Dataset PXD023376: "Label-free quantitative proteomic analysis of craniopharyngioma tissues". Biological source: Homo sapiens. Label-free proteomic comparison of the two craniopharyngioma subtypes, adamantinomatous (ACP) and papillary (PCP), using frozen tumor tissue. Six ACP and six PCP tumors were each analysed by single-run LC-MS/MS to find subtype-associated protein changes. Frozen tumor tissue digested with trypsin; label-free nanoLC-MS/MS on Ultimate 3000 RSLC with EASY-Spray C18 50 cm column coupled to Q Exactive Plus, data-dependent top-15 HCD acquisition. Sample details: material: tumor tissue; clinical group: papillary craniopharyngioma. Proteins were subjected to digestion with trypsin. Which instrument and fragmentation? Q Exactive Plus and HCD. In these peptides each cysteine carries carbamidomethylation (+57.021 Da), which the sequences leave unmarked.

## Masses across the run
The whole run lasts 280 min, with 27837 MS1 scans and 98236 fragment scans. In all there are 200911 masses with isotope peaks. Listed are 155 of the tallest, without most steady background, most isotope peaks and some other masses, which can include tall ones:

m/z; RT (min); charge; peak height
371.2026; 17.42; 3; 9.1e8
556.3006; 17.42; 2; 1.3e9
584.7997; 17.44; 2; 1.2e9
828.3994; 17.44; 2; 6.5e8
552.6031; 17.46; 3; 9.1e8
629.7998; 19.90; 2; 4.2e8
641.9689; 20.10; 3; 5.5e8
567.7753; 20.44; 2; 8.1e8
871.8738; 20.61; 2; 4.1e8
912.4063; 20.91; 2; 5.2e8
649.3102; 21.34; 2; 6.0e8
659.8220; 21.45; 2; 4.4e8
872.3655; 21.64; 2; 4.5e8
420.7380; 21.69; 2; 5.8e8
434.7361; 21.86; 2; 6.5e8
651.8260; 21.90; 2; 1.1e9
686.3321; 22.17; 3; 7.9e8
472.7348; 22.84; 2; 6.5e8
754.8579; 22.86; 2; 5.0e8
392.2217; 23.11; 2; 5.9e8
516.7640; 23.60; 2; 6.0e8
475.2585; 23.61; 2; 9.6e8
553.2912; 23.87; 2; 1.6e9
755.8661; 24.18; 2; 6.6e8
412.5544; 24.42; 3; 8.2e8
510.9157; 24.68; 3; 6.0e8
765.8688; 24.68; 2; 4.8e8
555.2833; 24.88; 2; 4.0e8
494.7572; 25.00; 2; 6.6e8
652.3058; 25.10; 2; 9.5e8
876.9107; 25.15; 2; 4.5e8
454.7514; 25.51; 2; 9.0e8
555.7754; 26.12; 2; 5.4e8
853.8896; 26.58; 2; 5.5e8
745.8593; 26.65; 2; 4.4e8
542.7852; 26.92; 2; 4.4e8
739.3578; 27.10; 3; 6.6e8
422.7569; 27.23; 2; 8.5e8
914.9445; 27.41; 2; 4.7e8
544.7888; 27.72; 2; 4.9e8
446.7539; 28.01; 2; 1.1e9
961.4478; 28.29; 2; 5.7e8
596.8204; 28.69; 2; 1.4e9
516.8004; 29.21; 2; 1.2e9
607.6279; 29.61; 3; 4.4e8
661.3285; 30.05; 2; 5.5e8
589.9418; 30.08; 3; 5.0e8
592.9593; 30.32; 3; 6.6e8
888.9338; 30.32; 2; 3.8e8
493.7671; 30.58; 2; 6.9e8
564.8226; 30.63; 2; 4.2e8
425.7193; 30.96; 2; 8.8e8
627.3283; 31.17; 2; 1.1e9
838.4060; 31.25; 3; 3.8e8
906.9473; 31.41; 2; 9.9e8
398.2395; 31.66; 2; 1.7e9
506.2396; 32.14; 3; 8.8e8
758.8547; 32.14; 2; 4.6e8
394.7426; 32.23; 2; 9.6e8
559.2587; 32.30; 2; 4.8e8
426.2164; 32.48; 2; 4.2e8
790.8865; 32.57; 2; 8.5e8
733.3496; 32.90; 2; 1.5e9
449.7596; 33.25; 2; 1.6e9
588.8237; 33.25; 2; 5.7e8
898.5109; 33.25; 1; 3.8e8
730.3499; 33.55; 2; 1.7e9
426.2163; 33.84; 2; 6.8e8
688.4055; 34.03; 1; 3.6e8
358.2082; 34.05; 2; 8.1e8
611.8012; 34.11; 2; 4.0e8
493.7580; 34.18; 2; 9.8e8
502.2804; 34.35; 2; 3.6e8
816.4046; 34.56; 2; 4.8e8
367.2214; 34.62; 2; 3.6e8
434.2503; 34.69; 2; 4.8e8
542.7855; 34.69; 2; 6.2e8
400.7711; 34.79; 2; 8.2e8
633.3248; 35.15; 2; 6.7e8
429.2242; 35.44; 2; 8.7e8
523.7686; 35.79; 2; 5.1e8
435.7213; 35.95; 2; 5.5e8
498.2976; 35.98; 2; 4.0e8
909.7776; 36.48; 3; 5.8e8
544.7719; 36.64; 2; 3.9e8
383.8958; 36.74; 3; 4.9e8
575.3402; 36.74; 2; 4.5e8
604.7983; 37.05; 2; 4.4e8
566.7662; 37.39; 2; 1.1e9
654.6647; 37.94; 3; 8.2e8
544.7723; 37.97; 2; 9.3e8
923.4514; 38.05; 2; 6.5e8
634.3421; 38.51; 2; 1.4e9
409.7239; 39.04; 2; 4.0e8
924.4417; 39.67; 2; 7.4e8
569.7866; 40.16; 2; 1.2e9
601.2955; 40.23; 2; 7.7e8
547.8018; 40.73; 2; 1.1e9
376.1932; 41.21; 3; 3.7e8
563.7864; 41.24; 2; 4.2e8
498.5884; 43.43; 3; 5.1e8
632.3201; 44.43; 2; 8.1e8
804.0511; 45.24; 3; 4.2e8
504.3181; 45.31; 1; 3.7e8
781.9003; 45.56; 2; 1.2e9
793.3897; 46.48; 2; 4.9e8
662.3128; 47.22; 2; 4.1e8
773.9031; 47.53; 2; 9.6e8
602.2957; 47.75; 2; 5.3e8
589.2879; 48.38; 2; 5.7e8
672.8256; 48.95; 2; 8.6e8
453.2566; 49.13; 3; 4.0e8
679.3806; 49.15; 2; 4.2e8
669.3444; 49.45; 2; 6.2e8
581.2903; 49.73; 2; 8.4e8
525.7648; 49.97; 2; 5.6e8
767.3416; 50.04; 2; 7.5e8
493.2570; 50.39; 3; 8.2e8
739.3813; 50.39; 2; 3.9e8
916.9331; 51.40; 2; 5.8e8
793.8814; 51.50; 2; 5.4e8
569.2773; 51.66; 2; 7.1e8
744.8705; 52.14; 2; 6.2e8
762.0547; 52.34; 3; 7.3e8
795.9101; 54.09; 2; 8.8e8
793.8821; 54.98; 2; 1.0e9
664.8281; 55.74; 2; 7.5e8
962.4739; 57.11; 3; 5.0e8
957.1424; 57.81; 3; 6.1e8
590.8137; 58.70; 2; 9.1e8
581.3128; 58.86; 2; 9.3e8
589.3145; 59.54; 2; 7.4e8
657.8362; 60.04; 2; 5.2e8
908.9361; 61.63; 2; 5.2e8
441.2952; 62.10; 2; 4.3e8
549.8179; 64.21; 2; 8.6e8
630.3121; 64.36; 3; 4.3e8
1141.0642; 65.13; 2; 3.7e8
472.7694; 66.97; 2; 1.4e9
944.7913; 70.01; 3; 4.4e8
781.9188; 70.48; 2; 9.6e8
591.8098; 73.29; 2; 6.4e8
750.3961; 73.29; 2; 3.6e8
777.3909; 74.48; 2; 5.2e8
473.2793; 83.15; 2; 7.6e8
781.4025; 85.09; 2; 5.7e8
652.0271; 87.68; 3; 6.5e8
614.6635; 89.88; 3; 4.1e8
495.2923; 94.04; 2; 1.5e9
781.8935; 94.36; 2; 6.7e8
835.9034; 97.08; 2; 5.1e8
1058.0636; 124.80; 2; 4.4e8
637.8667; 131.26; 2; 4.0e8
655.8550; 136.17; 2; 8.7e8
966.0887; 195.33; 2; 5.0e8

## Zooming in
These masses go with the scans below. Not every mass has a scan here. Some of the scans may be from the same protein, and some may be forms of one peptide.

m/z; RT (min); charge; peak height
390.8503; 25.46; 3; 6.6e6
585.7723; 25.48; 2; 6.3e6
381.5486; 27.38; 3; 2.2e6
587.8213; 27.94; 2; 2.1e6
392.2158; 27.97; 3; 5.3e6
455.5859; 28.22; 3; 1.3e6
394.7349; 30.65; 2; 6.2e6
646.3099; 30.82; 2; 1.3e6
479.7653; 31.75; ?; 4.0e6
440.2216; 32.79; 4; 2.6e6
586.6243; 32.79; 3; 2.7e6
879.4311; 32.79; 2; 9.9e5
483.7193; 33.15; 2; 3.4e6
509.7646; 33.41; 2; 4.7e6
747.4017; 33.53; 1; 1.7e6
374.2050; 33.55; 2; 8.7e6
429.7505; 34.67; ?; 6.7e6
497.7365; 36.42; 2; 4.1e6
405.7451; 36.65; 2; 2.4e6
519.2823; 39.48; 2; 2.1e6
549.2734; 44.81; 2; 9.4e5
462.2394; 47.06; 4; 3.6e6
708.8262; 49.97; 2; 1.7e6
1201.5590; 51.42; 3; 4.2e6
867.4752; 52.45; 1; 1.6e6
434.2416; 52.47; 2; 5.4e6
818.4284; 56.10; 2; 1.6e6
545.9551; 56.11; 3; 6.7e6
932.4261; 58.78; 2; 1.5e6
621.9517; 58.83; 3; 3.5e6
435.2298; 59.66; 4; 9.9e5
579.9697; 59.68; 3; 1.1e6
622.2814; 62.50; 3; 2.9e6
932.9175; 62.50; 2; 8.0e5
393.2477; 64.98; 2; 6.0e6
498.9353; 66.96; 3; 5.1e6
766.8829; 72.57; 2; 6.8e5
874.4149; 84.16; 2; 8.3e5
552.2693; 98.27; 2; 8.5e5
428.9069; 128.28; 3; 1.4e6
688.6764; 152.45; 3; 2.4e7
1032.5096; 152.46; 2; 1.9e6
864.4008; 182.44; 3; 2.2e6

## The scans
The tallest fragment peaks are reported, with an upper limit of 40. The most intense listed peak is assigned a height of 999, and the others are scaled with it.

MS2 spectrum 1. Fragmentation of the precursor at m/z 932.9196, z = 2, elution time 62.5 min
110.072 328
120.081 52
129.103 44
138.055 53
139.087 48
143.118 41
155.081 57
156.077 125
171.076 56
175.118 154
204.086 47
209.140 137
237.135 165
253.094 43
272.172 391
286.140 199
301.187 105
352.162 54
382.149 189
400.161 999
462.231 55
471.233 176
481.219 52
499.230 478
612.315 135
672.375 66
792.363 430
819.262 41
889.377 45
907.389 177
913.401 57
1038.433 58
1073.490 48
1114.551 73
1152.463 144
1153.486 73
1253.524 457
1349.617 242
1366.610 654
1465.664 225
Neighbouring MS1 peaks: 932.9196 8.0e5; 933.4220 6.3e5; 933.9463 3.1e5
Assigned peaks:
175.118	y1+ +R
272.172	y2+ +P
792.363	y6+
907.389	y7+ +N[Deamidated]
1038.433	y8+ +M
1152.463	y9+ +N
1253.524	y10+ +T
1366.610	y11+ +I
1465.664	y12+ +V
400.161	b3+ +FDH
499.230	b4+ +V
612.315	b5+ +I
889.377	y7-H2O+
382.149	b3-H2O+
481.219	b4-H2O+
471.233	a4+
209.140	int HV-CO
237.135	int HV
253.094	int DH
352.162	int DHV
110.072	H immonium
120.081	F immonium
Matches:
1. FDHVITNMN[Deamidated]NNYEPR, probability 0.98
From: Complement C1q subcomponent subunit B (C1QB, P02746)

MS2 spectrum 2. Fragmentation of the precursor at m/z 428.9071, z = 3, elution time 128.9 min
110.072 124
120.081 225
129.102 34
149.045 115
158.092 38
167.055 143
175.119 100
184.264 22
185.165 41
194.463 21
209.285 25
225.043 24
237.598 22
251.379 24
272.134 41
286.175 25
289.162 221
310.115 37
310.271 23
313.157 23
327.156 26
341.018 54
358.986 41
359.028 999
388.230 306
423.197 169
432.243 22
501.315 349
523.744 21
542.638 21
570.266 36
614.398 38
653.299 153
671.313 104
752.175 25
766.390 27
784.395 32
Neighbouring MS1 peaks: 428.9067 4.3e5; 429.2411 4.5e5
Assigned peaks:
175.119	y1+ +R
289.162	y3+ +GG
388.230	y4+ +V
501.315	y5+ +L
614.398	y6+ +I
310.115	b3+ +HGD
423.197	b4+ +I
570.266	b5+ +F
671.313	b6+ +T
784.395	b7+ +I
158.092	y1-NH3+
272.134	y3-NH3+
653.299	b6-H2O+
327.156	b6-H2O++
766.390	b7-H2O+
110.072	H immonium
120.081	F immonium
Matches:
1. HGDIFTILVGGR, probability 0.99
From: Prostacyclin synthase (PTGIS, Q16647)

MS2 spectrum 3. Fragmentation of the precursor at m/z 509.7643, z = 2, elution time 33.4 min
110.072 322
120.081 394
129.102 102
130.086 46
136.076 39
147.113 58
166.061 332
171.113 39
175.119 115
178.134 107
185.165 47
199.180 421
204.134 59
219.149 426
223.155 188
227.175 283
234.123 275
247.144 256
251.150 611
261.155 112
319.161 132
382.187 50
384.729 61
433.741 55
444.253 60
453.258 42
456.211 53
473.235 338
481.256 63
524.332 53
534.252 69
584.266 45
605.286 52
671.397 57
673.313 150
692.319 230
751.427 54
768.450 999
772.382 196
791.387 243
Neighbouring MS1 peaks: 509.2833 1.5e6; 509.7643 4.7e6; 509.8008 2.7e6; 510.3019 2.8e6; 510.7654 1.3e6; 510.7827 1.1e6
Assigned peaks:
147.113	y1+ +K
261.155	y2+ +N
473.235	y4+ +PD
673.313	y6+ +AE
772.382	y7+ +V
247.144	b2+ +VF
129.102	y1-H2O+
130.086	y1-NH3+
456.211	y4-NH3+
584.266	y5-H2O+
219.149	a2+
120.081	F immonium
Matches:
1. VFVAEPDNK, probability 0.99
From: Dolichyl-diphosphooligosaccharide--protein glycosyltransferase subunit 2 (RPN2, P04844)

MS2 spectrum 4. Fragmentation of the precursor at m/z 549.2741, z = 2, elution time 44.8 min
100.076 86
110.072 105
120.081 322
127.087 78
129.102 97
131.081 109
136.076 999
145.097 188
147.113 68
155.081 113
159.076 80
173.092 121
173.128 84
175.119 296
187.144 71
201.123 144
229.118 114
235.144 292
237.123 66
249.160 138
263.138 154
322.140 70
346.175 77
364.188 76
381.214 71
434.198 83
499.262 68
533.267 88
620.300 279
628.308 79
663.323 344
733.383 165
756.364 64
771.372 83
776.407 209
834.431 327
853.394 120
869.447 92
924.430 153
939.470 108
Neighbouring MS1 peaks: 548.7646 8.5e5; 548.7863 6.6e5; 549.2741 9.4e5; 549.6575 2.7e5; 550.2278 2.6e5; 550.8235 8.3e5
Assigned peaks:
175.119	y1+ +R
663.323	y5+
776.407	y6+ +L
939.470	y7+ +Y
159.076	b2+ +SA
322.140	b3+ +Y
131.081	a2+
136.076	Y immonium
Matches:
1. SAYLSCLQR, probability 0.99
From: Coiled-coil domain-containing protein 127 (CCDC127, Q96BQ5)
Likely co-fragmented peptide: VYTLSVSGDR [z=2] - b2+ 263.138, b3+ 364.188, y4+ 434.198, y5+ 533.267, y6+ 620.300, y7+ 733.383, y8+ 834.431

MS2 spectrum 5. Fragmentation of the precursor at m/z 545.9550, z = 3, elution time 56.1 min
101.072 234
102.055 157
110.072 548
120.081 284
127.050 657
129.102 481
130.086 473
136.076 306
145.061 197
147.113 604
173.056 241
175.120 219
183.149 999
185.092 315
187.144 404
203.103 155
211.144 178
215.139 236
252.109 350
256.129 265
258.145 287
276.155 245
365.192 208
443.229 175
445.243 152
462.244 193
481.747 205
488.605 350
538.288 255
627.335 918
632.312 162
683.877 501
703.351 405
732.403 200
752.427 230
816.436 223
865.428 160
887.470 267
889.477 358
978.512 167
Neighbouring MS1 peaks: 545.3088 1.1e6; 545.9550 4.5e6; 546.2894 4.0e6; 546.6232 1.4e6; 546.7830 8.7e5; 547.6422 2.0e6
Assigned peaks:
147.113	y1+ +K
276.155	y2+ +E
889.477	y7+
445.243	y7++
627.335	y11++
683.877	y12++ +I
732.403	y13++ +P
488.605	y13+++
173.056	b2+ +GD
129.102	y1-H2O+
130.086	y1-NH3+
258.145	y2-H2O+
365.192	b8-H2O++
145.061	a2+
183.149	int PI-CO
211.144	int PI
252.109	int GGH
462.244	int PIGGH
102.055	E immonium
110.072	H immonium
136.076	Y immonium
Matches:
1. GDPIGGHIHSYLLEK, probability 0.99
From: Unconventional myosin-Ig (MYO1G, B0I1T2)

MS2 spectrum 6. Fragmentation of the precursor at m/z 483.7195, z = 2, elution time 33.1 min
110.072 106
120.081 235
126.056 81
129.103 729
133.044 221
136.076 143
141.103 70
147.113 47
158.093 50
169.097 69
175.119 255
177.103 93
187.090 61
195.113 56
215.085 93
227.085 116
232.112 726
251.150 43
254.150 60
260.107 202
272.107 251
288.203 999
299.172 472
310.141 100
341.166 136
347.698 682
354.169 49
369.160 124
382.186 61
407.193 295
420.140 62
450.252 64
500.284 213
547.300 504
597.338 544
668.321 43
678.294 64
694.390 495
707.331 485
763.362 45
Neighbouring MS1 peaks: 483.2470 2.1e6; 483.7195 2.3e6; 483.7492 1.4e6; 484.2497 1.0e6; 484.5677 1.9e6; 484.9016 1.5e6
Assigned peaks:
175.119	y1+ +R
450.252	y4+ +AGF
547.300	y5+ +P
707.331	y6+ +C
354.169	y6++
260.107	b2+ +CV
420.140	b3+ +C
158.093	y1-NH3+
133.044	a1+
232.112	a2+
120.081	F immonium
Matches:
1. CVCPAGFR, probability 0.99
From: Latent-transforming growth factor beta-binding protein 4 (LTBP4, Q8N2S1)

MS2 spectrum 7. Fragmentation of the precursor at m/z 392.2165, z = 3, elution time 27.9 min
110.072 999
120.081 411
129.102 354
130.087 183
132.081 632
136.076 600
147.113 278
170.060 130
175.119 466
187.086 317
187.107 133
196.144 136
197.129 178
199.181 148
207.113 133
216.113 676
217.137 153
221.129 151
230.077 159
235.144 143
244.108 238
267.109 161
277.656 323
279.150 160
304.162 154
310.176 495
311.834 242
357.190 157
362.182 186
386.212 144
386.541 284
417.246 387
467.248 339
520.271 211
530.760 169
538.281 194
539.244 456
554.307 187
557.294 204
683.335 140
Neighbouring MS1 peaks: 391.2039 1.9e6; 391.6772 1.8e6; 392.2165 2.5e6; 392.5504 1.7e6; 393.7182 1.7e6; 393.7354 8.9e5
Assigned peaks:
175.119	y1+ +R
304.162	y2+ +E
417.246	y3+ +L
554.307	y4+ +H
277.656	y4++
467.248	y7++ +HEL
311.834	y7+++
362.182	b3-NH3+
386.212	precursor-H2O+++
386.541	precursor-NH3+++
110.072	H immonium
Matches:
1. QLHELHLER, probability 0.99
From: Unconventional myosin-Ig (MYO1G, B0I1T2)

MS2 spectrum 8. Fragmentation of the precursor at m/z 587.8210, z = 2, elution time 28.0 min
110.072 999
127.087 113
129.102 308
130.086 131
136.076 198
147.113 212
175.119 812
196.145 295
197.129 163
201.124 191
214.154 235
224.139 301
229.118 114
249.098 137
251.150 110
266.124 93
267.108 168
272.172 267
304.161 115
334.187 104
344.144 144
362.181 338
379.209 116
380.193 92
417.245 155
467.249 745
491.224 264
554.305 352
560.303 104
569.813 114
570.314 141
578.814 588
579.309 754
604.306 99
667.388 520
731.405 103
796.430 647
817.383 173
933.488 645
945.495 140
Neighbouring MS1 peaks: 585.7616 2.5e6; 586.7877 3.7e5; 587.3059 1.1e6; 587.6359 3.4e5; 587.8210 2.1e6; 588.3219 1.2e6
Same neutral mass as scan 7, in a different charge state and at about the same time. Shared peaks include scan 7's y1+, y2+, y3+, y4+ and y7++.
Assigned peaks:
175.119	y1+ +R
304.161	y2+ +E
417.245	y3+ +L
554.305	y4+ +H
667.388	y5+ +L
796.430	y6+ +E
933.488	y7+ +H
467.249	y7++
379.209	b3+ +QLH
224.139	b2-H2O+
362.181	b3-NH3+
491.224	b4-NH3+
604.306	b5-NH3+
214.154	a2+
578.814	precursor-H2O++
579.309	precursor-NH3++
249.098	int HE-H2O
251.150	int LH
267.108	int HE
380.193	int LHE
110.072	H immonium
Matches:
1. QLHELHLER, probability 0.99
From: Unconventional myosin-Ig (MYO1G, B0I1T2)

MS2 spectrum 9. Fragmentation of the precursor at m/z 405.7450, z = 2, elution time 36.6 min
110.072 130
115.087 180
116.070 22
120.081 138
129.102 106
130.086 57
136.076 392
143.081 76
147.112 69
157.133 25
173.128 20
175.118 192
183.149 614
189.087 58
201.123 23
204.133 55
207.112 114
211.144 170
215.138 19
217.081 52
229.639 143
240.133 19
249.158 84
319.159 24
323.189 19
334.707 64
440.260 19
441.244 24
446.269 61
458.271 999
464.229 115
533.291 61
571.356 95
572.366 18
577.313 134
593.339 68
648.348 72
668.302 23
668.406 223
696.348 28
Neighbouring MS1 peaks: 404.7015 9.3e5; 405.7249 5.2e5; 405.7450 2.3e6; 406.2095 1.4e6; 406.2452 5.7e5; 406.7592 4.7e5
Assigned peaks:
175.118	y1+ +R
458.271	y4+ +PSV
229.639	y4++
571.356	y5+ +L
668.406	y6+ +P
334.707	y6++
143.081	b2+ +AA
240.133	b3+ +P
440.260	y4-H2O+
441.244	y4-NH3+
115.087	a2+
183.149	int PL-CO
211.144	int PL
Matches:
1. AAPLPSVR, probability 0.99
From: Matrix-remodeling-associated protein 5 (MXRA5, Q9NR99)

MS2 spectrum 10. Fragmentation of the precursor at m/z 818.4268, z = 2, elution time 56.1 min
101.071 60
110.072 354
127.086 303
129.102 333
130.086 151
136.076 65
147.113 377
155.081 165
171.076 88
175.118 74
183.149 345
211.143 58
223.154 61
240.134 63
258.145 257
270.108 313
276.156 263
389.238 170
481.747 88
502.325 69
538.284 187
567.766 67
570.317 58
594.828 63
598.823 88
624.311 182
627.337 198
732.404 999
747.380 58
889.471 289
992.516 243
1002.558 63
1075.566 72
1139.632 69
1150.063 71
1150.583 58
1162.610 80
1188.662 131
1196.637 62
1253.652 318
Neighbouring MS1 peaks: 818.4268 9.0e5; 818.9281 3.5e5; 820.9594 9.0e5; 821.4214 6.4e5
The same neutral mass as scan 5, in a different charge state and at about the same time. The peaks in common include that scan's y1+, y2+, y7+, y11++ and y13++.
Assigned peaks:
147.113	y1+ +K
276.156	y2+ +E
389.238	y3+ +L
502.325	y4+ +L
889.471	y7+ +HSY
1002.558	y8+ +I
1139.632	y9+ +H
570.317	y9++
1196.637	y10+ +G
598.823	y10++
1253.652	y11+ +G
627.337	y11++
732.404	y13++ +PI
270.108	b3+ +GDP
747.380	b8+
567.766	b11++ +HSY
624.311	b12++ +L
129.102	y1-H2O+
130.086	y1-NH3+
258.145	y2-H2O+
183.149	int PI-CO
211.143	int PI
110.072	H immonium
136.076	Y immonium
Matches:
1. GDPIGGHIHSYLLEK, probability 0.99
From: Unconventional myosin-Ig (MYO1G, B0I1T2)

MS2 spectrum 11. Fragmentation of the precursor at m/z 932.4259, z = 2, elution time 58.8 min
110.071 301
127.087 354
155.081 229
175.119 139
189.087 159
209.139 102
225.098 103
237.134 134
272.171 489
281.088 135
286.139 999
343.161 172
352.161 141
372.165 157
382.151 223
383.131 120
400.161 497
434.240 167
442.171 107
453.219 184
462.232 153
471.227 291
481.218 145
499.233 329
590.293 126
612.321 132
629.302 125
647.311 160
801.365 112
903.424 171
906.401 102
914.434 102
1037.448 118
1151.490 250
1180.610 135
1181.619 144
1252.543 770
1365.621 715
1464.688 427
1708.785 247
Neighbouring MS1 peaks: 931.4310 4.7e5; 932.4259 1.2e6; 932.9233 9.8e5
Compared with scan 1, this peptide measures about 0.99 Da lighter. The peaks in common include scan 1's b3+, b4+, b5+, y1+ and y2+. Shifted by that mass: scan 1's y7+ to 906.401, y8+ to 1037.448, y9+ to 1151.490, y10+ to 1252.543, y11+ to 1365.621.
Assigned peaks:
175.119	y1+ +R
272.171	y2+ +P
906.401	y7+
1037.448	y8+ +M
1151.490	y9+ +N
1252.543	y10+ +T
1365.621	y11+ +I
1464.688	y12+ +V
400.161	b3+ +FDH
499.233	b4+ +V
612.321	b5+ +I
382.151	b3-H2O+
481.218	b4-H2O+
372.165	a3+
209.139	int HV-CO
237.134	int HV
352.161	int DHV
110.071	H immonium
Matches:
1. FDHVITNMNNNYEPR, probability 0.99
From: Complement C1q subcomponent subunit B (C1QB, P02746)

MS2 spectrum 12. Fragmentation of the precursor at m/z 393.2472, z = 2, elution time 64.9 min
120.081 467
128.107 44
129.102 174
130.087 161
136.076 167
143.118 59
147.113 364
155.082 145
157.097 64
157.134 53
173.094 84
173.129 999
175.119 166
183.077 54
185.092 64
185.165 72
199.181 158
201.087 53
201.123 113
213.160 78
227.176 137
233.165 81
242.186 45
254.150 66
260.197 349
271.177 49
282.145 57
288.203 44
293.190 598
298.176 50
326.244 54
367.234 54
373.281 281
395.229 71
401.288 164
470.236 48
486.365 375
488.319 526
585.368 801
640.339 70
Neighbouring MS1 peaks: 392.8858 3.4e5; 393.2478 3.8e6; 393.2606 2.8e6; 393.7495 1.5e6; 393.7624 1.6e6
Assigned peaks:
175.119	y1+ +R
288.203	y2+ +L
401.288	y3+ +L
488.319	y4+ +S
585.368	y5+ +P
293.190	y5++
201.123	b2+ +SL
298.176	b3+ +P
271.177	y2-NH3+
173.129	a2+
157.097	int PS-CO
185.092	int PS
199.181	int LL-CO
227.176	int LL
Matches:
1. SLPSLLR, probability 0.85
2. SIPSLIR, probability 0.15
Leucine and isoleucine cannot be told apart here.
From: C5a anaphylatoxin chemotactic receptor 1 (C5AR1, P21730) (or a close relative)

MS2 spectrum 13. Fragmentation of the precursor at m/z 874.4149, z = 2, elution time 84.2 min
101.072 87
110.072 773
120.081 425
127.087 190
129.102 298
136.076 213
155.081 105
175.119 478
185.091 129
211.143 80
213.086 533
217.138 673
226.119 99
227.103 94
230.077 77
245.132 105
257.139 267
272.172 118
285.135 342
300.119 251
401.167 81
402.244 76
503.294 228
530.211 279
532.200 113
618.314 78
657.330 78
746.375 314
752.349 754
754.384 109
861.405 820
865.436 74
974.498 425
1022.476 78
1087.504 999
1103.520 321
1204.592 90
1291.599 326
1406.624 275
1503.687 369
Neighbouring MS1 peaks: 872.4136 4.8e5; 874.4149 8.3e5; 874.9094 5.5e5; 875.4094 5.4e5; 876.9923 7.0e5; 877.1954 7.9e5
Assigned peaks:
175.119	y1+ +R
402.244	y3+ +IN
503.294	y4+ +T
618.314	y5+ +D
746.375	y6+ +Q
861.405	y7+ +D
974.498	y8+ +I
1103.520	y9+ +E
1204.592	y10+ +T
1291.599	y11+ +S
1406.624	y12+ +D
1503.687	y13+ +P
752.349	y13++
245.132	b2+ +ML
217.138	a2+
185.091	int PD-CO
211.143	int LP
213.086	int PD
300.119	int PDS
401.167	int PDST
530.211	int PDSTE
101.072	Q immonium
Matches:
1. MLPDSTEIDQDTINR, probability 0.99
From: Collagen alpha-2(VI) chain (COL6A2, P12110)

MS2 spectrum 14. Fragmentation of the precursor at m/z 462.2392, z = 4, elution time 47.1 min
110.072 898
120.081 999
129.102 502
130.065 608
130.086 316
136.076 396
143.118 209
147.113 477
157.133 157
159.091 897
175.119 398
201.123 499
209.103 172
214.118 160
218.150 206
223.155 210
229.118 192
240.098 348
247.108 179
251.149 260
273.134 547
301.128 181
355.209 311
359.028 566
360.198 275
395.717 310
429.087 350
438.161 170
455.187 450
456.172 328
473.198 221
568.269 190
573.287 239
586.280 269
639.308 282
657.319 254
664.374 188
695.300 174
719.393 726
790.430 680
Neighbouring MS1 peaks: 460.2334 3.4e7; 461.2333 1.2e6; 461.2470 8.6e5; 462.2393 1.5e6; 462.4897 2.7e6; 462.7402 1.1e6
Assigned peaks:
147.113	y1+ +K
218.150	y2+ +A
355.209	y3+ +H
719.393	y7+
360.198	y7++
790.430	y8+ +A
395.717	y8++
473.198	b4+
586.280	b5+ +I
657.319	b6+ +A
129.102	y1-H2O+
130.086	y1-NH3+
201.123	y2-NH3+
240.098	b2-NH3+
455.187	b4-H2O+
456.172	b4-NH3+
568.269	b5-H2O+
639.308	b6-H2O+
209.103	int HA
214.118	int VN
223.155	int LH-CO
229.118	int DI
251.149	int LH
273.134	int NW-CO
301.128	int NW
110.072	H immonium
159.091	W immonium
Matches:
1. QQTDIAVNWAGGLHHAK, probability 0.99
From: Histone deacetylase 1 (HDAC1, Q13547)

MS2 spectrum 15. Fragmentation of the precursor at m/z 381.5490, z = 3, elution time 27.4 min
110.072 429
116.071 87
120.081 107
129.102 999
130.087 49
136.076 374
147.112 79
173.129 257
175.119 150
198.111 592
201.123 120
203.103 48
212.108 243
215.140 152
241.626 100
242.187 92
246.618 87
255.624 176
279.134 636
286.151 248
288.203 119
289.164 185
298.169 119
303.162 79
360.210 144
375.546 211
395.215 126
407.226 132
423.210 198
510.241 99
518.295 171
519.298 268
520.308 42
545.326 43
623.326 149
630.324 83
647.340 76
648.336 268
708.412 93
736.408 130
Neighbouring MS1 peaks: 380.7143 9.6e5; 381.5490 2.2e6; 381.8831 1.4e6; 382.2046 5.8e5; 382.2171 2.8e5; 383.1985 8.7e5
Assigned peaks:
279.134	y2+ +PY
407.226	y3+ +K
520.308	y4+ +I
286.151	b2+ +RE
423.210	b3+ +H
212.108	b3++
510.241	b4+ +S
255.624	b4++
623.326	b5+ +L
736.408	b6+ +I
203.103	b3-H2O++
246.618	b4-H2O++
303.162	b5-H2O++
395.215	a3+
708.412	a6+
375.546	precursor-H2O+++
173.129	int SL-CO
201.123	int SL
242.187	int IK
110.072	H immonium
136.076	Y immonium
Matches:
1. REHSLIKPY, probability 0.99
From: Vesicular integral-membrane protein VIP36 (LMAN2, Q12907)

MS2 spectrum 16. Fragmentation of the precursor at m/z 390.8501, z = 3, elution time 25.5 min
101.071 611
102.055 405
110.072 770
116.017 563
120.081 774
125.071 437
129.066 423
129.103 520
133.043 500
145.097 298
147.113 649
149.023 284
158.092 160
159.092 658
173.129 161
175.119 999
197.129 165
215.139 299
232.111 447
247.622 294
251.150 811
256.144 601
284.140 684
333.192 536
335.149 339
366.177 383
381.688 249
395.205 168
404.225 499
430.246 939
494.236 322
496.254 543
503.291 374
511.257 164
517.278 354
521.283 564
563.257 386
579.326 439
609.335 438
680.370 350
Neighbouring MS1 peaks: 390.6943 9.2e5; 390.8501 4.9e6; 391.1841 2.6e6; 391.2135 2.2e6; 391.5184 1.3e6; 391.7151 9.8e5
Assigned peaks:
147.113	y1+ +K
333.192	y2+ +W
430.246	y3+ +P
517.278	y4+ +S
251.150	b2+ +LH
366.177	b3+ +D
494.236	b4+ +Q
247.622	b4++
129.103	y1-H2O+
101.071	Q immonium
110.072	H immonium
133.043	C(cam) immonium
159.092	W immonium
Matches:
1. LHDQCSPWK, probability 0.99
From: Folate receptor beta (FOLR2, P14207)

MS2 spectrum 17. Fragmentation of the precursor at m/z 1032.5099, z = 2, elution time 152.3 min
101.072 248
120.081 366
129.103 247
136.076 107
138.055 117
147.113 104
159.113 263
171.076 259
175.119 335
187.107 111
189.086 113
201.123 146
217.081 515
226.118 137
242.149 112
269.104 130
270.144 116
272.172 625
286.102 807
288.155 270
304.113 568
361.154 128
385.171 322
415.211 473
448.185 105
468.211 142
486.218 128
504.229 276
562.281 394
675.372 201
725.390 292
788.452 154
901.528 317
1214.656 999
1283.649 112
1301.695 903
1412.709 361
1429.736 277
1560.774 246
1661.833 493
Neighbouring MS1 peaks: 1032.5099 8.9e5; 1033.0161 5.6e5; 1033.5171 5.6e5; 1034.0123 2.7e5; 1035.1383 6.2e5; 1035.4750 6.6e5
Assigned peaks:
147.113	y1+ +K
415.211	y3+ +HM
562.281	y4+ +F
675.372	y5+ +L
788.452	y6+ +L
901.528	y7+ +I
1214.656	y10+ +PTD
1301.695	y11+ +S
1429.736	y12+ +Q
1560.774	y13+ +M
1661.833	y14+ +T
217.081	b2+ +SE
304.113	b3+ +S
504.229	b5+ +VT
129.103	y1-H2O+
1412.709	y12-NH3+
286.102	b3-H2O+
385.171	b4-H2O+
486.218	b5-H2O+
189.086	a2+
159.113	int SV-CO
187.107	int SV
201.123	int VT
269.104	int HM
270.144	int SVT-H2O
288.155	int SVT
361.154	int TMQ
448.185	int TMQS
101.072	Q immonium
120.081	F immonium
Matches:
1. SESVTMQSPTDILLFHMK, probability 0.99
From: Collagen alpha-2(VI) chain (COL6A2, P12110)

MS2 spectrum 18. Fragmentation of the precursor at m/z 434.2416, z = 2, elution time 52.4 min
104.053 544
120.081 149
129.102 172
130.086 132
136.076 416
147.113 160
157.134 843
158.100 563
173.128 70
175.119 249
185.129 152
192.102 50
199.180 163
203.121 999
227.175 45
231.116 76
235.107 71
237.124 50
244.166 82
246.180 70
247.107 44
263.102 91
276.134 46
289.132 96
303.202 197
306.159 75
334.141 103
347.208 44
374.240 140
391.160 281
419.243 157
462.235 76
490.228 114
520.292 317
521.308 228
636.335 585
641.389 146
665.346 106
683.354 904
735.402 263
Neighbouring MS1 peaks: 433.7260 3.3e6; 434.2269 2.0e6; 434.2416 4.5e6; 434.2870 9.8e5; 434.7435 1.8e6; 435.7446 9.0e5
Assigned peaks:
175.119	y1+ +R
306.159	y2+ +M
419.243	y3+ +I
520.292	y4+ +T
683.354	y5+ +Y
185.129	b2+ +AI
289.132	y2-NH3+
665.346	y5-H2O+
157.134	a2+
104.053	M immonium
136.076	Y immonium
Matches:
1. AIYTIMR, probability 0.99
From: Unconventional myosin-Ig (MYO1G, B0I1T2)
Likely co-fragmented peptide: MVDFAGVK [z=2] - y1+ 147.113, b2+ 231.116, y2+ 246.180, y3+ 303.202, y4+ 374.240, y5+ 521.308, y6+ 636.335, y7+ 735.402

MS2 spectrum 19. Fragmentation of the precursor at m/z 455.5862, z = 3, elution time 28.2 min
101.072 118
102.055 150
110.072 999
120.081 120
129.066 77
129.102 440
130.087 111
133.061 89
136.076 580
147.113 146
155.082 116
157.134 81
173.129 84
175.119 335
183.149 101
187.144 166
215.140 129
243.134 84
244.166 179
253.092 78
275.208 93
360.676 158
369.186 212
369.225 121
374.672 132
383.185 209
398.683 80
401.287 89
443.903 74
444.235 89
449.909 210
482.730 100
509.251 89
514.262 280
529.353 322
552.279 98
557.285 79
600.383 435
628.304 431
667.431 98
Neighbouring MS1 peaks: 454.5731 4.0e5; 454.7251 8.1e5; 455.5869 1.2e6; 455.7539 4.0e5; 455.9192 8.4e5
Assigned peaks:
175.119	y1+ +R
401.287	y3+ +LL
600.383	y5+ +AQ
369.225	y6++ +H
514.262	b4+
628.304	b5+ +N
383.185	b6++ +H
482.730	b8++ +AQ
374.672	b6-NH3++
449.909	precursor-NH3+++
215.140	int LE-CO
243.134	int LE
101.072	Q immonium
102.055	E immonium
110.072	H immonium
Matches:
1. RLEN[Deamidated]NHAQLLR, probability 0.80
2. RLENN[Deamidated]HAQLLR, probability 0.05
Positional isomers that this scan does not fully resolve.
From: Caveolae-associated protein 2 (CAVIN2, O95810)

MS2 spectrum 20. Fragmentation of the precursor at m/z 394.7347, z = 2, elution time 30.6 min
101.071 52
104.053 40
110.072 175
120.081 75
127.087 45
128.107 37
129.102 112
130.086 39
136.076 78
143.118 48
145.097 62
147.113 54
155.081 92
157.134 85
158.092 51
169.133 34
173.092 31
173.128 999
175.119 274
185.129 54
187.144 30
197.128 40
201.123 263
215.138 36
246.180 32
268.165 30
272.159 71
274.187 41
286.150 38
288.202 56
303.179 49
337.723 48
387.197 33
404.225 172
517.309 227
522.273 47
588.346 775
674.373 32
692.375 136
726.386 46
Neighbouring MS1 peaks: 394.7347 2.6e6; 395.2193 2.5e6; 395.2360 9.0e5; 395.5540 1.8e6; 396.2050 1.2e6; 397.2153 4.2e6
Assigned peaks:
175.119	y1+ +R
303.179	y2+ +Q
404.225	y3+ +T
517.309	y4+ +L
588.346	y5+ +A
201.123	b2+ +VT
272.159	b3+ +A
158.092	y1-NH3+
286.150	y2-NH3+
387.197	y3-NH3+
173.128	a2+
145.097	int TA-CO
155.081	int TA-H2O
157.134	int AL-CO
173.092	int TA
185.129	int AL
187.144	int LT-CO
197.128	int LT-H2O
215.138	int LT
101.071	Q immonium
Matches:
1. VTALTQR, probability 0.99
From: a variant or close relative of Transmembrane emp24 domain-containing protein 3 (TMED3, Q9Y3Q3)

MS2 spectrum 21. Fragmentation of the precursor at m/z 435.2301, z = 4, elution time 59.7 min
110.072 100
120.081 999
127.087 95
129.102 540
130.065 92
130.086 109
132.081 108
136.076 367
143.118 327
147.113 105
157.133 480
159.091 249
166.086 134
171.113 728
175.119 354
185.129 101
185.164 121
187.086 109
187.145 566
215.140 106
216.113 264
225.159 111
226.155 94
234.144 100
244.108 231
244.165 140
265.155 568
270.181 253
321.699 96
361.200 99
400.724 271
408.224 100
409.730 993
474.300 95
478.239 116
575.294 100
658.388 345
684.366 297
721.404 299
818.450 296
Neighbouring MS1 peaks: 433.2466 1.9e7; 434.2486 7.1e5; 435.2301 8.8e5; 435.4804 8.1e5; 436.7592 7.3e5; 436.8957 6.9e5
Assigned peaks:
147.113	y1+ +K
244.165	y2+ +P
721.404	y6+
361.200	y6++
818.450	y7+ +P
409.730	y7++
244.108	b2+ +GW
129.102	y1-H2O+
130.086	y1-NH3+
226.155	y2-H2O+
400.724	y7-H2O++
216.113	a2+
478.239	int PDHK
575.294	int PPDHK
110.072	H immonium
136.076	Y immonium
159.091	W immonium
Matches:
1. GWEYGITIPPDHKPK, probability 0.90
From: Myoferlin (MYOF, Q9NZM1)

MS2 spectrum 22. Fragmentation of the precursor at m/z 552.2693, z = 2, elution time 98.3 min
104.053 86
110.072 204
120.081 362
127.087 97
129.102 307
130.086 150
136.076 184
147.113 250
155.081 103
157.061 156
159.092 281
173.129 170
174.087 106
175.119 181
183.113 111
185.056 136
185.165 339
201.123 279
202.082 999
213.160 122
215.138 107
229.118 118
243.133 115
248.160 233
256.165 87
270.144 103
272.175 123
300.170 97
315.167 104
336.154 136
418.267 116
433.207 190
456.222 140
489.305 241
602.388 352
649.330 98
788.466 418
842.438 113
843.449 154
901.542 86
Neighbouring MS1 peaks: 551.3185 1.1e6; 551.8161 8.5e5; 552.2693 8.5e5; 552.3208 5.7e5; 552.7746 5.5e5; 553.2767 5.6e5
Assigned peaks: none
Matches: no peptide assigned

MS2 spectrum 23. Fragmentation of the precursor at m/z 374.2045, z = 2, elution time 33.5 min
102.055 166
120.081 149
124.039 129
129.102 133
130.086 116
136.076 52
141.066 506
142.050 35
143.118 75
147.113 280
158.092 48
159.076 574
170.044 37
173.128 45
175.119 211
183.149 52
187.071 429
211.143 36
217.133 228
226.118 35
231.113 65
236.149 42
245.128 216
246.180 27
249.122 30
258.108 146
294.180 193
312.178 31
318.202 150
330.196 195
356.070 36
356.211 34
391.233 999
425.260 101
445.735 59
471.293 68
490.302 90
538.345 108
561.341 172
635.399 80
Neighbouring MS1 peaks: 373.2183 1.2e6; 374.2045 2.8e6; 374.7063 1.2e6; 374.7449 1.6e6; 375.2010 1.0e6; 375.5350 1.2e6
Assigned peaks:
147.113	y1+ +K
294.180	y2+ +F
391.233	y3+ +P
490.302	y4+ +V
561.341	y5+ +A
187.071	b2+ +GE
258.108	b3+ +A
129.102	y1-H2O+
130.086	y1-NH3+
159.076	a2+
217.133	int PF-CO
245.128	int PF
102.055	E immonium
120.081	F immonium
Matches:
1. GEAVPFK, probability 0.99
From: Plasma membrane calcium-transporting ATPase 4 (ATP2B4, P23634)

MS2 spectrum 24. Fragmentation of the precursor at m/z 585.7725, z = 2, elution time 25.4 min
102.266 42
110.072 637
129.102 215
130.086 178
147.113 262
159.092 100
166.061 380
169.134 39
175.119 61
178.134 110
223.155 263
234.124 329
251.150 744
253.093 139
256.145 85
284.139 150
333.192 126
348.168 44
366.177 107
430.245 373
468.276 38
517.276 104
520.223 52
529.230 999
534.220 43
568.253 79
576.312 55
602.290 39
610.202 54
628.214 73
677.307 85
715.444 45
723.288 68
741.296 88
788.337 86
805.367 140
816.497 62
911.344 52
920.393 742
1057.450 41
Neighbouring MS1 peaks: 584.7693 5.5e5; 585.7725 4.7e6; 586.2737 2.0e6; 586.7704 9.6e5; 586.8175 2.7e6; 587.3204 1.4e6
Same neutral mass as scan 16, in a different charge state and at about the same time. Shared peaks include scan 16's b2+, b3+, y1+, y2+, y3+ and y4+.
Assigned peaks:
147.113	y1+ +K
333.192	y2+ +W
430.245	y3+ +P
517.276	y4+ +S
677.307	y5+ +C
805.367	y6+ +Q
920.393	y7+ +D
1057.450	y8+ +H
529.230	y8++
251.150	b2+ +LH
366.177	b3+ +D
741.296	b6+ +QCS
129.102	y1-H2O+
130.086	y1-NH3+
788.337	y6-NH3+
520.223	y8-H2O++
348.168	b3-H2O+
723.288	b6-H2O+
223.155	a2+
253.093	int HD
256.145	int PW-CO
284.139	int PW
110.072	H immonium
159.092	W immonium
Matches:
1. LHDQCSPWK, probability 0.99
From: Folate receptor beta (FOLR2, P14207)

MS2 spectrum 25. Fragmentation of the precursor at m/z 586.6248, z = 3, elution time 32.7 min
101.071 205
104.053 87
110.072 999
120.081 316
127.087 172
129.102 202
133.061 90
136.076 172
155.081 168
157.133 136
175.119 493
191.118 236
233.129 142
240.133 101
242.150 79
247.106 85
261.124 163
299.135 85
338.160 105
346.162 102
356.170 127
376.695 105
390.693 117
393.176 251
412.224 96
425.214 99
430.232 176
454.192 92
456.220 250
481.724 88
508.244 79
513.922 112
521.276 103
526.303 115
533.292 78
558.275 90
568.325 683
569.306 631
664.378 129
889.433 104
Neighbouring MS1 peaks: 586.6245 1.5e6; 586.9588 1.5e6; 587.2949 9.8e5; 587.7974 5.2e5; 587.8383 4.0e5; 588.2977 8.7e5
Assigned peaks:
133.061	y1+ +N
393.176	y3+ +PY
521.276	y4+ +K
558.275	y9++
513.922	y13+++
356.170	b3+ +AFH
390.693	b7++
338.160	b3-H2O+
191.118	a2+
425.214	int HSSL
101.071	Q immonium
110.072	H immonium
120.081	F immonium
136.076	Y immonium
Matches:
1. AFHSSLHESIQKPYN, probability 0.90
From: Plasma membrane calcium-transporting ATPase 4 (ATP2B4, P23634)

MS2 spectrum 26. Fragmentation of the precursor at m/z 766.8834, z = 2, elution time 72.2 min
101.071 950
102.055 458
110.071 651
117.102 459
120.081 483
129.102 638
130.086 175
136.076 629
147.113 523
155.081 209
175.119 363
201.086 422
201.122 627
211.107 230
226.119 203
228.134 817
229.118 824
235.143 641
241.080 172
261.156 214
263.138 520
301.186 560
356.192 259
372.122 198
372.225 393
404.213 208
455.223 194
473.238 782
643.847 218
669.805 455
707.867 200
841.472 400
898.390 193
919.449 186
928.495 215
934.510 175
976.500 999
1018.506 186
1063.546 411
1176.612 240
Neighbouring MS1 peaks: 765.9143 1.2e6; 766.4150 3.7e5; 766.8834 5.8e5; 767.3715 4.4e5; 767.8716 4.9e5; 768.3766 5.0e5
Relative to scan 3, this peptide measures about 514.24 Da heavier. The peaks in common include scan 3's y1+, y2+ and y4+.
Assigned peaks:
147.113	y1+ +K
261.156	y2+ +N
473.238	y4+ +PD
919.449	y8+
129.102	y1-H2O+
130.086	y1-NH3+
455.223	y4-H2O+
101.071	Q immonium
102.055	E immonium
120.081	F immonium
Matches:
1. TGQEVVFVAEPDNK, probability 0.90
From: Dolichyl-diphosphooligosaccharide--protein glycosyltransferase subunit 2 (RPN2, P04844)

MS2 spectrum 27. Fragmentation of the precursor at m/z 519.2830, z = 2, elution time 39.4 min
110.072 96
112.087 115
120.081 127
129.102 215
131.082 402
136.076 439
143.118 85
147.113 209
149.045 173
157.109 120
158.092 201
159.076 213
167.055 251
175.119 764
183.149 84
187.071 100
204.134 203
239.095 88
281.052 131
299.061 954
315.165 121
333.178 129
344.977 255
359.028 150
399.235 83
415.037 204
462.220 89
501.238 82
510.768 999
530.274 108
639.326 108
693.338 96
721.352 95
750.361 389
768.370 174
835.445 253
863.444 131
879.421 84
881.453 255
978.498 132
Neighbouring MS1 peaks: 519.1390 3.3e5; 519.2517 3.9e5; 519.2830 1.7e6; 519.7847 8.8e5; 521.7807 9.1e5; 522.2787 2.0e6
Assigned peaks:
175.119	y1+ +R
639.326	y5+
768.370	y6+ +E
881.453	y7+ +L
399.235	b3+ +RLE
530.274	b4+ +M
693.338	b5+ +Y
750.361	b6+ +G
863.444	b7+ +I
157.109	y1-H2O+
158.092	y1-NH3+
835.445	a7+
510.768	precursor-NH3++
112.087	R-NH3 immonium
136.076	Y immonium
Matches:
1. RLEMYGIR, probability 0.99
From: FERM, ARHGEF and pleckstrin domain-containing protein 1 (FARP1, Q9Y4F1)

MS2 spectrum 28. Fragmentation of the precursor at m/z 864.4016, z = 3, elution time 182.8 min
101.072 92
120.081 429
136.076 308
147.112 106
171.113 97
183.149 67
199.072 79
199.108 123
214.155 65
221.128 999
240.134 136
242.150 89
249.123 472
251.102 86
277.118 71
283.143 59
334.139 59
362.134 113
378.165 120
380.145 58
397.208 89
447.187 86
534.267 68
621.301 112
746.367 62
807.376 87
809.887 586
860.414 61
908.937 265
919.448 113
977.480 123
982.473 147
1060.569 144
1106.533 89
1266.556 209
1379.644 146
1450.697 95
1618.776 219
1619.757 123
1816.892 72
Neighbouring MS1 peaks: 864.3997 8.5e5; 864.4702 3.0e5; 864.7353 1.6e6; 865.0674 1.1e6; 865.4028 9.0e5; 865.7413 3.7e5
Assigned peaks:
147.112	y1+ +K
397.208	y3+ +SY
199.108	y3++
534.267	y4+ +H
621.301	y5+ +S
807.376	y6+ +W
977.480	y8+ +GL
1106.533	y9+ +E
1266.556	y10+ +C
1379.644	y11+ +L
1450.697	y12+ +A
1618.776	y14+ +PA
809.887	y14++
860.414	y15++ +T
1816.892	y16+ +P
908.937	y16++
982.473	y17++ +F
249.123	b2+ +TF
378.165	b3+ +E
447.187	b4-H2O+
221.128	a2+
171.113	int GL
240.134	int PAA
251.102	int SY
277.118	int FE
362.134	int ESY-H2O
380.145	int ESY
120.081	F immonium
136.076	Y immonium
Matches:
1. TFESYFPTPAALCEGLWSHSYK, probability 0.99
From: Folate receptor beta (FOLR2, P14207)

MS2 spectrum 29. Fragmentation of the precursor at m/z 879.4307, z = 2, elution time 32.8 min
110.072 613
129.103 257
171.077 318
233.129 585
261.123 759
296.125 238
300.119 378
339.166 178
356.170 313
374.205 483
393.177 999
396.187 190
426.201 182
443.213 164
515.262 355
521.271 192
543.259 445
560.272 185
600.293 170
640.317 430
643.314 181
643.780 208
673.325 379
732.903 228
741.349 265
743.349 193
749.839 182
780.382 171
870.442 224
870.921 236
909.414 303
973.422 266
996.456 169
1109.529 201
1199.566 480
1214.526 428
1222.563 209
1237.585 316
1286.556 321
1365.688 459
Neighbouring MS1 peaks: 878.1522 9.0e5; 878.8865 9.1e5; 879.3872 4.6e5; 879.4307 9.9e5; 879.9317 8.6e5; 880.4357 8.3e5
Same neutral mass as scan 25, at another charge and at about the same time. Shared peaks include that scan's b3+, y3+ and y4+.
Assigned peaks:
296.125	y2+ +YN
393.177	y3+ +P
521.271	y4+ +K
356.170	b3+ +AFH
643.314	b6+ +SSL
780.382	b7+ +H
909.414	b8+ +E
996.456	b9+ +S
1109.529	b10+ +I
1237.585	b11+ +Q
1365.688	b12+ +K
870.442	precursor-H2O++
870.921	precursor-NH3++
110.072	H immonium
Matches:
1. AFHSSLHESIQKPYN, probability 0.99
From: Plasma membrane calcium-transporting ATPase 4 (ATP2B4, P23634)

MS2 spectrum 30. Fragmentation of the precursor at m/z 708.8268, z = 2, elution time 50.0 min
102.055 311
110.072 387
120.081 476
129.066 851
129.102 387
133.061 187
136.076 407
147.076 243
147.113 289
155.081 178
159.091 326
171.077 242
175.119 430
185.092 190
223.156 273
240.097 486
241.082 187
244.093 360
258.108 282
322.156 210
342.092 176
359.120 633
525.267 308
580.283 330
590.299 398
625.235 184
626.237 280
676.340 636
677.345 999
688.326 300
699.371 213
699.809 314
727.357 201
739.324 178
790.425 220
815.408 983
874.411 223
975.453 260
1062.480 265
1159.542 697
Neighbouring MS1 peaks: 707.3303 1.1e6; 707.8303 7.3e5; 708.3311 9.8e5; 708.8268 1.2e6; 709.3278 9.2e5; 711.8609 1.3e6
Assigned peaks:
147.113	y1+ +K
525.267	y4+ +SQY
688.326	y5+ +Y
874.411	y6+ +W
975.453	y7+ +T
1062.480	y8+ +S
1159.542	y9+ +P
258.108	b2+ +EQ
129.102	y1-H2O+
240.097	b2-H2O+
241.082	b2-NH3+
102.055	a1+
136.076	Y immonium
159.091	W immonium
Matches:
1. EQPSTWYSQYK, probability 0.99
From: Isoform 2 of Collagen alpha-1(V) chain (COL5A1, P20908-2)

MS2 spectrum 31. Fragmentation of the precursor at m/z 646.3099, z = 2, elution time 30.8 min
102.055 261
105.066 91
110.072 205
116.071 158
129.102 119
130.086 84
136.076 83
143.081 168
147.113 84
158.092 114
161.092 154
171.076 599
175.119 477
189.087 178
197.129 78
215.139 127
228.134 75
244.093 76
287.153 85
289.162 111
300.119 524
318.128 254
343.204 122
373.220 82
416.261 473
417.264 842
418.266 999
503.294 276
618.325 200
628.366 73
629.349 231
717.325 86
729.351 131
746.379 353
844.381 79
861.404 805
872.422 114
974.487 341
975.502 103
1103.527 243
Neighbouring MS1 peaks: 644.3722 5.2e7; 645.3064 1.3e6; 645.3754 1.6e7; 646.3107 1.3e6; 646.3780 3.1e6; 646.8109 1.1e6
Against scan 13, this peptide measures about 456.21 Da lighter. Recurring here: scan 13's y1+, y4+, y5+, y6+, y7+, y8+ and y9+.
Assigned peaks:
175.119	y1+ +R
289.162	y2+ +N
503.294	y4+ +TI
618.325	y5+ +D
746.379	y6+ +Q
861.404	y7+ +D
974.487	y8+ +I
1103.527	y9+ +E
189.087	b2+ +ST
318.128	b3+ +E
158.092	y1-NH3+
729.351	y6-NH3+
844.381	y7-NH3+
171.076	b2-H2O+
300.119	b3-H2O+
161.092	a2+
197.129	int TI-H2O
215.139	int TI
228.134	int IN
244.093	int DQ
102.055	E immonium
Matches:
1. STEIDQDTINR, probability 0.99
From: Collagen alpha-2(VI) chain (COL6A2, P12110)

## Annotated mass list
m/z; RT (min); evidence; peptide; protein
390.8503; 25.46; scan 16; LHDQCSPWK; FOLR2
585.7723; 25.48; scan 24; LHDQCSPWK; FOLR2
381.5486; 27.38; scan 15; REHSLIKPY; LMAN2
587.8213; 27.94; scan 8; QLHELHLER; MYO1G
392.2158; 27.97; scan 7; QLHELHLER; MYO1G
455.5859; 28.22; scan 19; RLEN[Deamidated]NHAQLLR (site uncertain); CAVIN2
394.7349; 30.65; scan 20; VTALTQR; a variant or close relative of TMED3
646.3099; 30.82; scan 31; STEIDQDTINR; COL6A2
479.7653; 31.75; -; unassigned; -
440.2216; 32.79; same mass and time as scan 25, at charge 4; AFHSSLHESIQKPYN; ATP2B4
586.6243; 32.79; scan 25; AFHSSLHESIQKPYN; ATP2B4
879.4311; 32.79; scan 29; AFHSSLHESIQKPYN; ATP2B4
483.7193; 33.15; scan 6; CVCPAGFR; LTBP4
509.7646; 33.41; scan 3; VFVAEPDNK; RPN2
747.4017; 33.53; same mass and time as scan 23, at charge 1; GEAVPFK; ATP2B4
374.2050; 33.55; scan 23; GEAVPFK; ATP2B4
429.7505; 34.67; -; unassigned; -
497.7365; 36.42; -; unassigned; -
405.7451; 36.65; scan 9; AAPLPSVR; MXRA5
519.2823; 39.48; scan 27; RLEMYGIR; FARP1
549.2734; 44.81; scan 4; SAYLSCLQR; CCDC127
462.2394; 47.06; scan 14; QQTDIAVNWAGGLHHAK; HDAC1
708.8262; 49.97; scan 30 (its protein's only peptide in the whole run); EQPSTWYSQYK; COL5A1 (rests on one peptide)
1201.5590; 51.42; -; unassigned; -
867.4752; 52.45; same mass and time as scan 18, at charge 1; AIYTIMR; MYO1G
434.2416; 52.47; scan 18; AIYTIMR; MYO1G
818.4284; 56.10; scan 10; GDPIGGHIHSYLLEK; MYO1G
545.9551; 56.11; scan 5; GDPIGGHIHSYLLEK; MYO1G
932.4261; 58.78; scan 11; FDHVITNMNNNYEPR; C1QB
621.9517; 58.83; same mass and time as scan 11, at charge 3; FDHVITNMNNNYEPR; C1QB
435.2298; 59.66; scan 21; GWEYGITIPPDHKPK; MYOF
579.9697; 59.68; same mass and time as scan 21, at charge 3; GWEYGITIPPDHKPK; MYOF
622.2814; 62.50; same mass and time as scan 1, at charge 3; FDHVITNMN[Deamidated]NNYEPR; C1QB
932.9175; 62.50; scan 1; FDHVITNMN[Deamidated]NNYEPR; C1QB
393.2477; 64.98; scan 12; SLPSLLR; C5AR1 (or a close relative)
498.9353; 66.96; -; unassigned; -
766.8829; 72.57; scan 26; TGQEVVFVAEPDNK; RPN2
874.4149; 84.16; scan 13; MLPDSTEIDQDTINR; COL6A2
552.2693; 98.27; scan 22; unassigned; -
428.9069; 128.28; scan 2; HGDIFTILVGGR; PTGIS
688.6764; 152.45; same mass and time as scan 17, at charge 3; SESVTMQSPTDILLFHMK; COL6A2
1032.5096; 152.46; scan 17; SESVTMQSPTDILLFHMK; COL6A2
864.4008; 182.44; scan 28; TFESYFPTPAALCEGLWSHSYK; FOLR2

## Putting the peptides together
- Scans 3 and 26: 2 peptides of Dolichyl-diphosphooligosaccharide--protein glycosyltransferase subunit 2 (RPN2, P04844). These scans cover residues 443-456 of its 631 residues.
- Scans 5, 7, 8, 10 and 18: 3 peptides of Unconventional myosin-Ig (MYO1G, B0I1T2). These scans cover residues 174-188, 215-223 and 735-741 of its 1018 residues.
- Scans 13, 17 and 31: 3 peptides of Collagen alpha-2(VI) chain (COL6A2, P12110). These scans cover residues 54-71 and 219-233 of its 1019 residues.
- Scans 16, 24 and 28: 2 peptides of Folate receptor beta (FOLR2, P14207). These scans cover residues 47-55 and 171-192 of its 255 residues.
- Scans 23, 25 and 29: 2 peptides of Plasma membrane calcium-transporting ATPase 4 (ATP2B4, P23634). These scans cover residues 609-615 and 1145-1159 of its 1241 residues.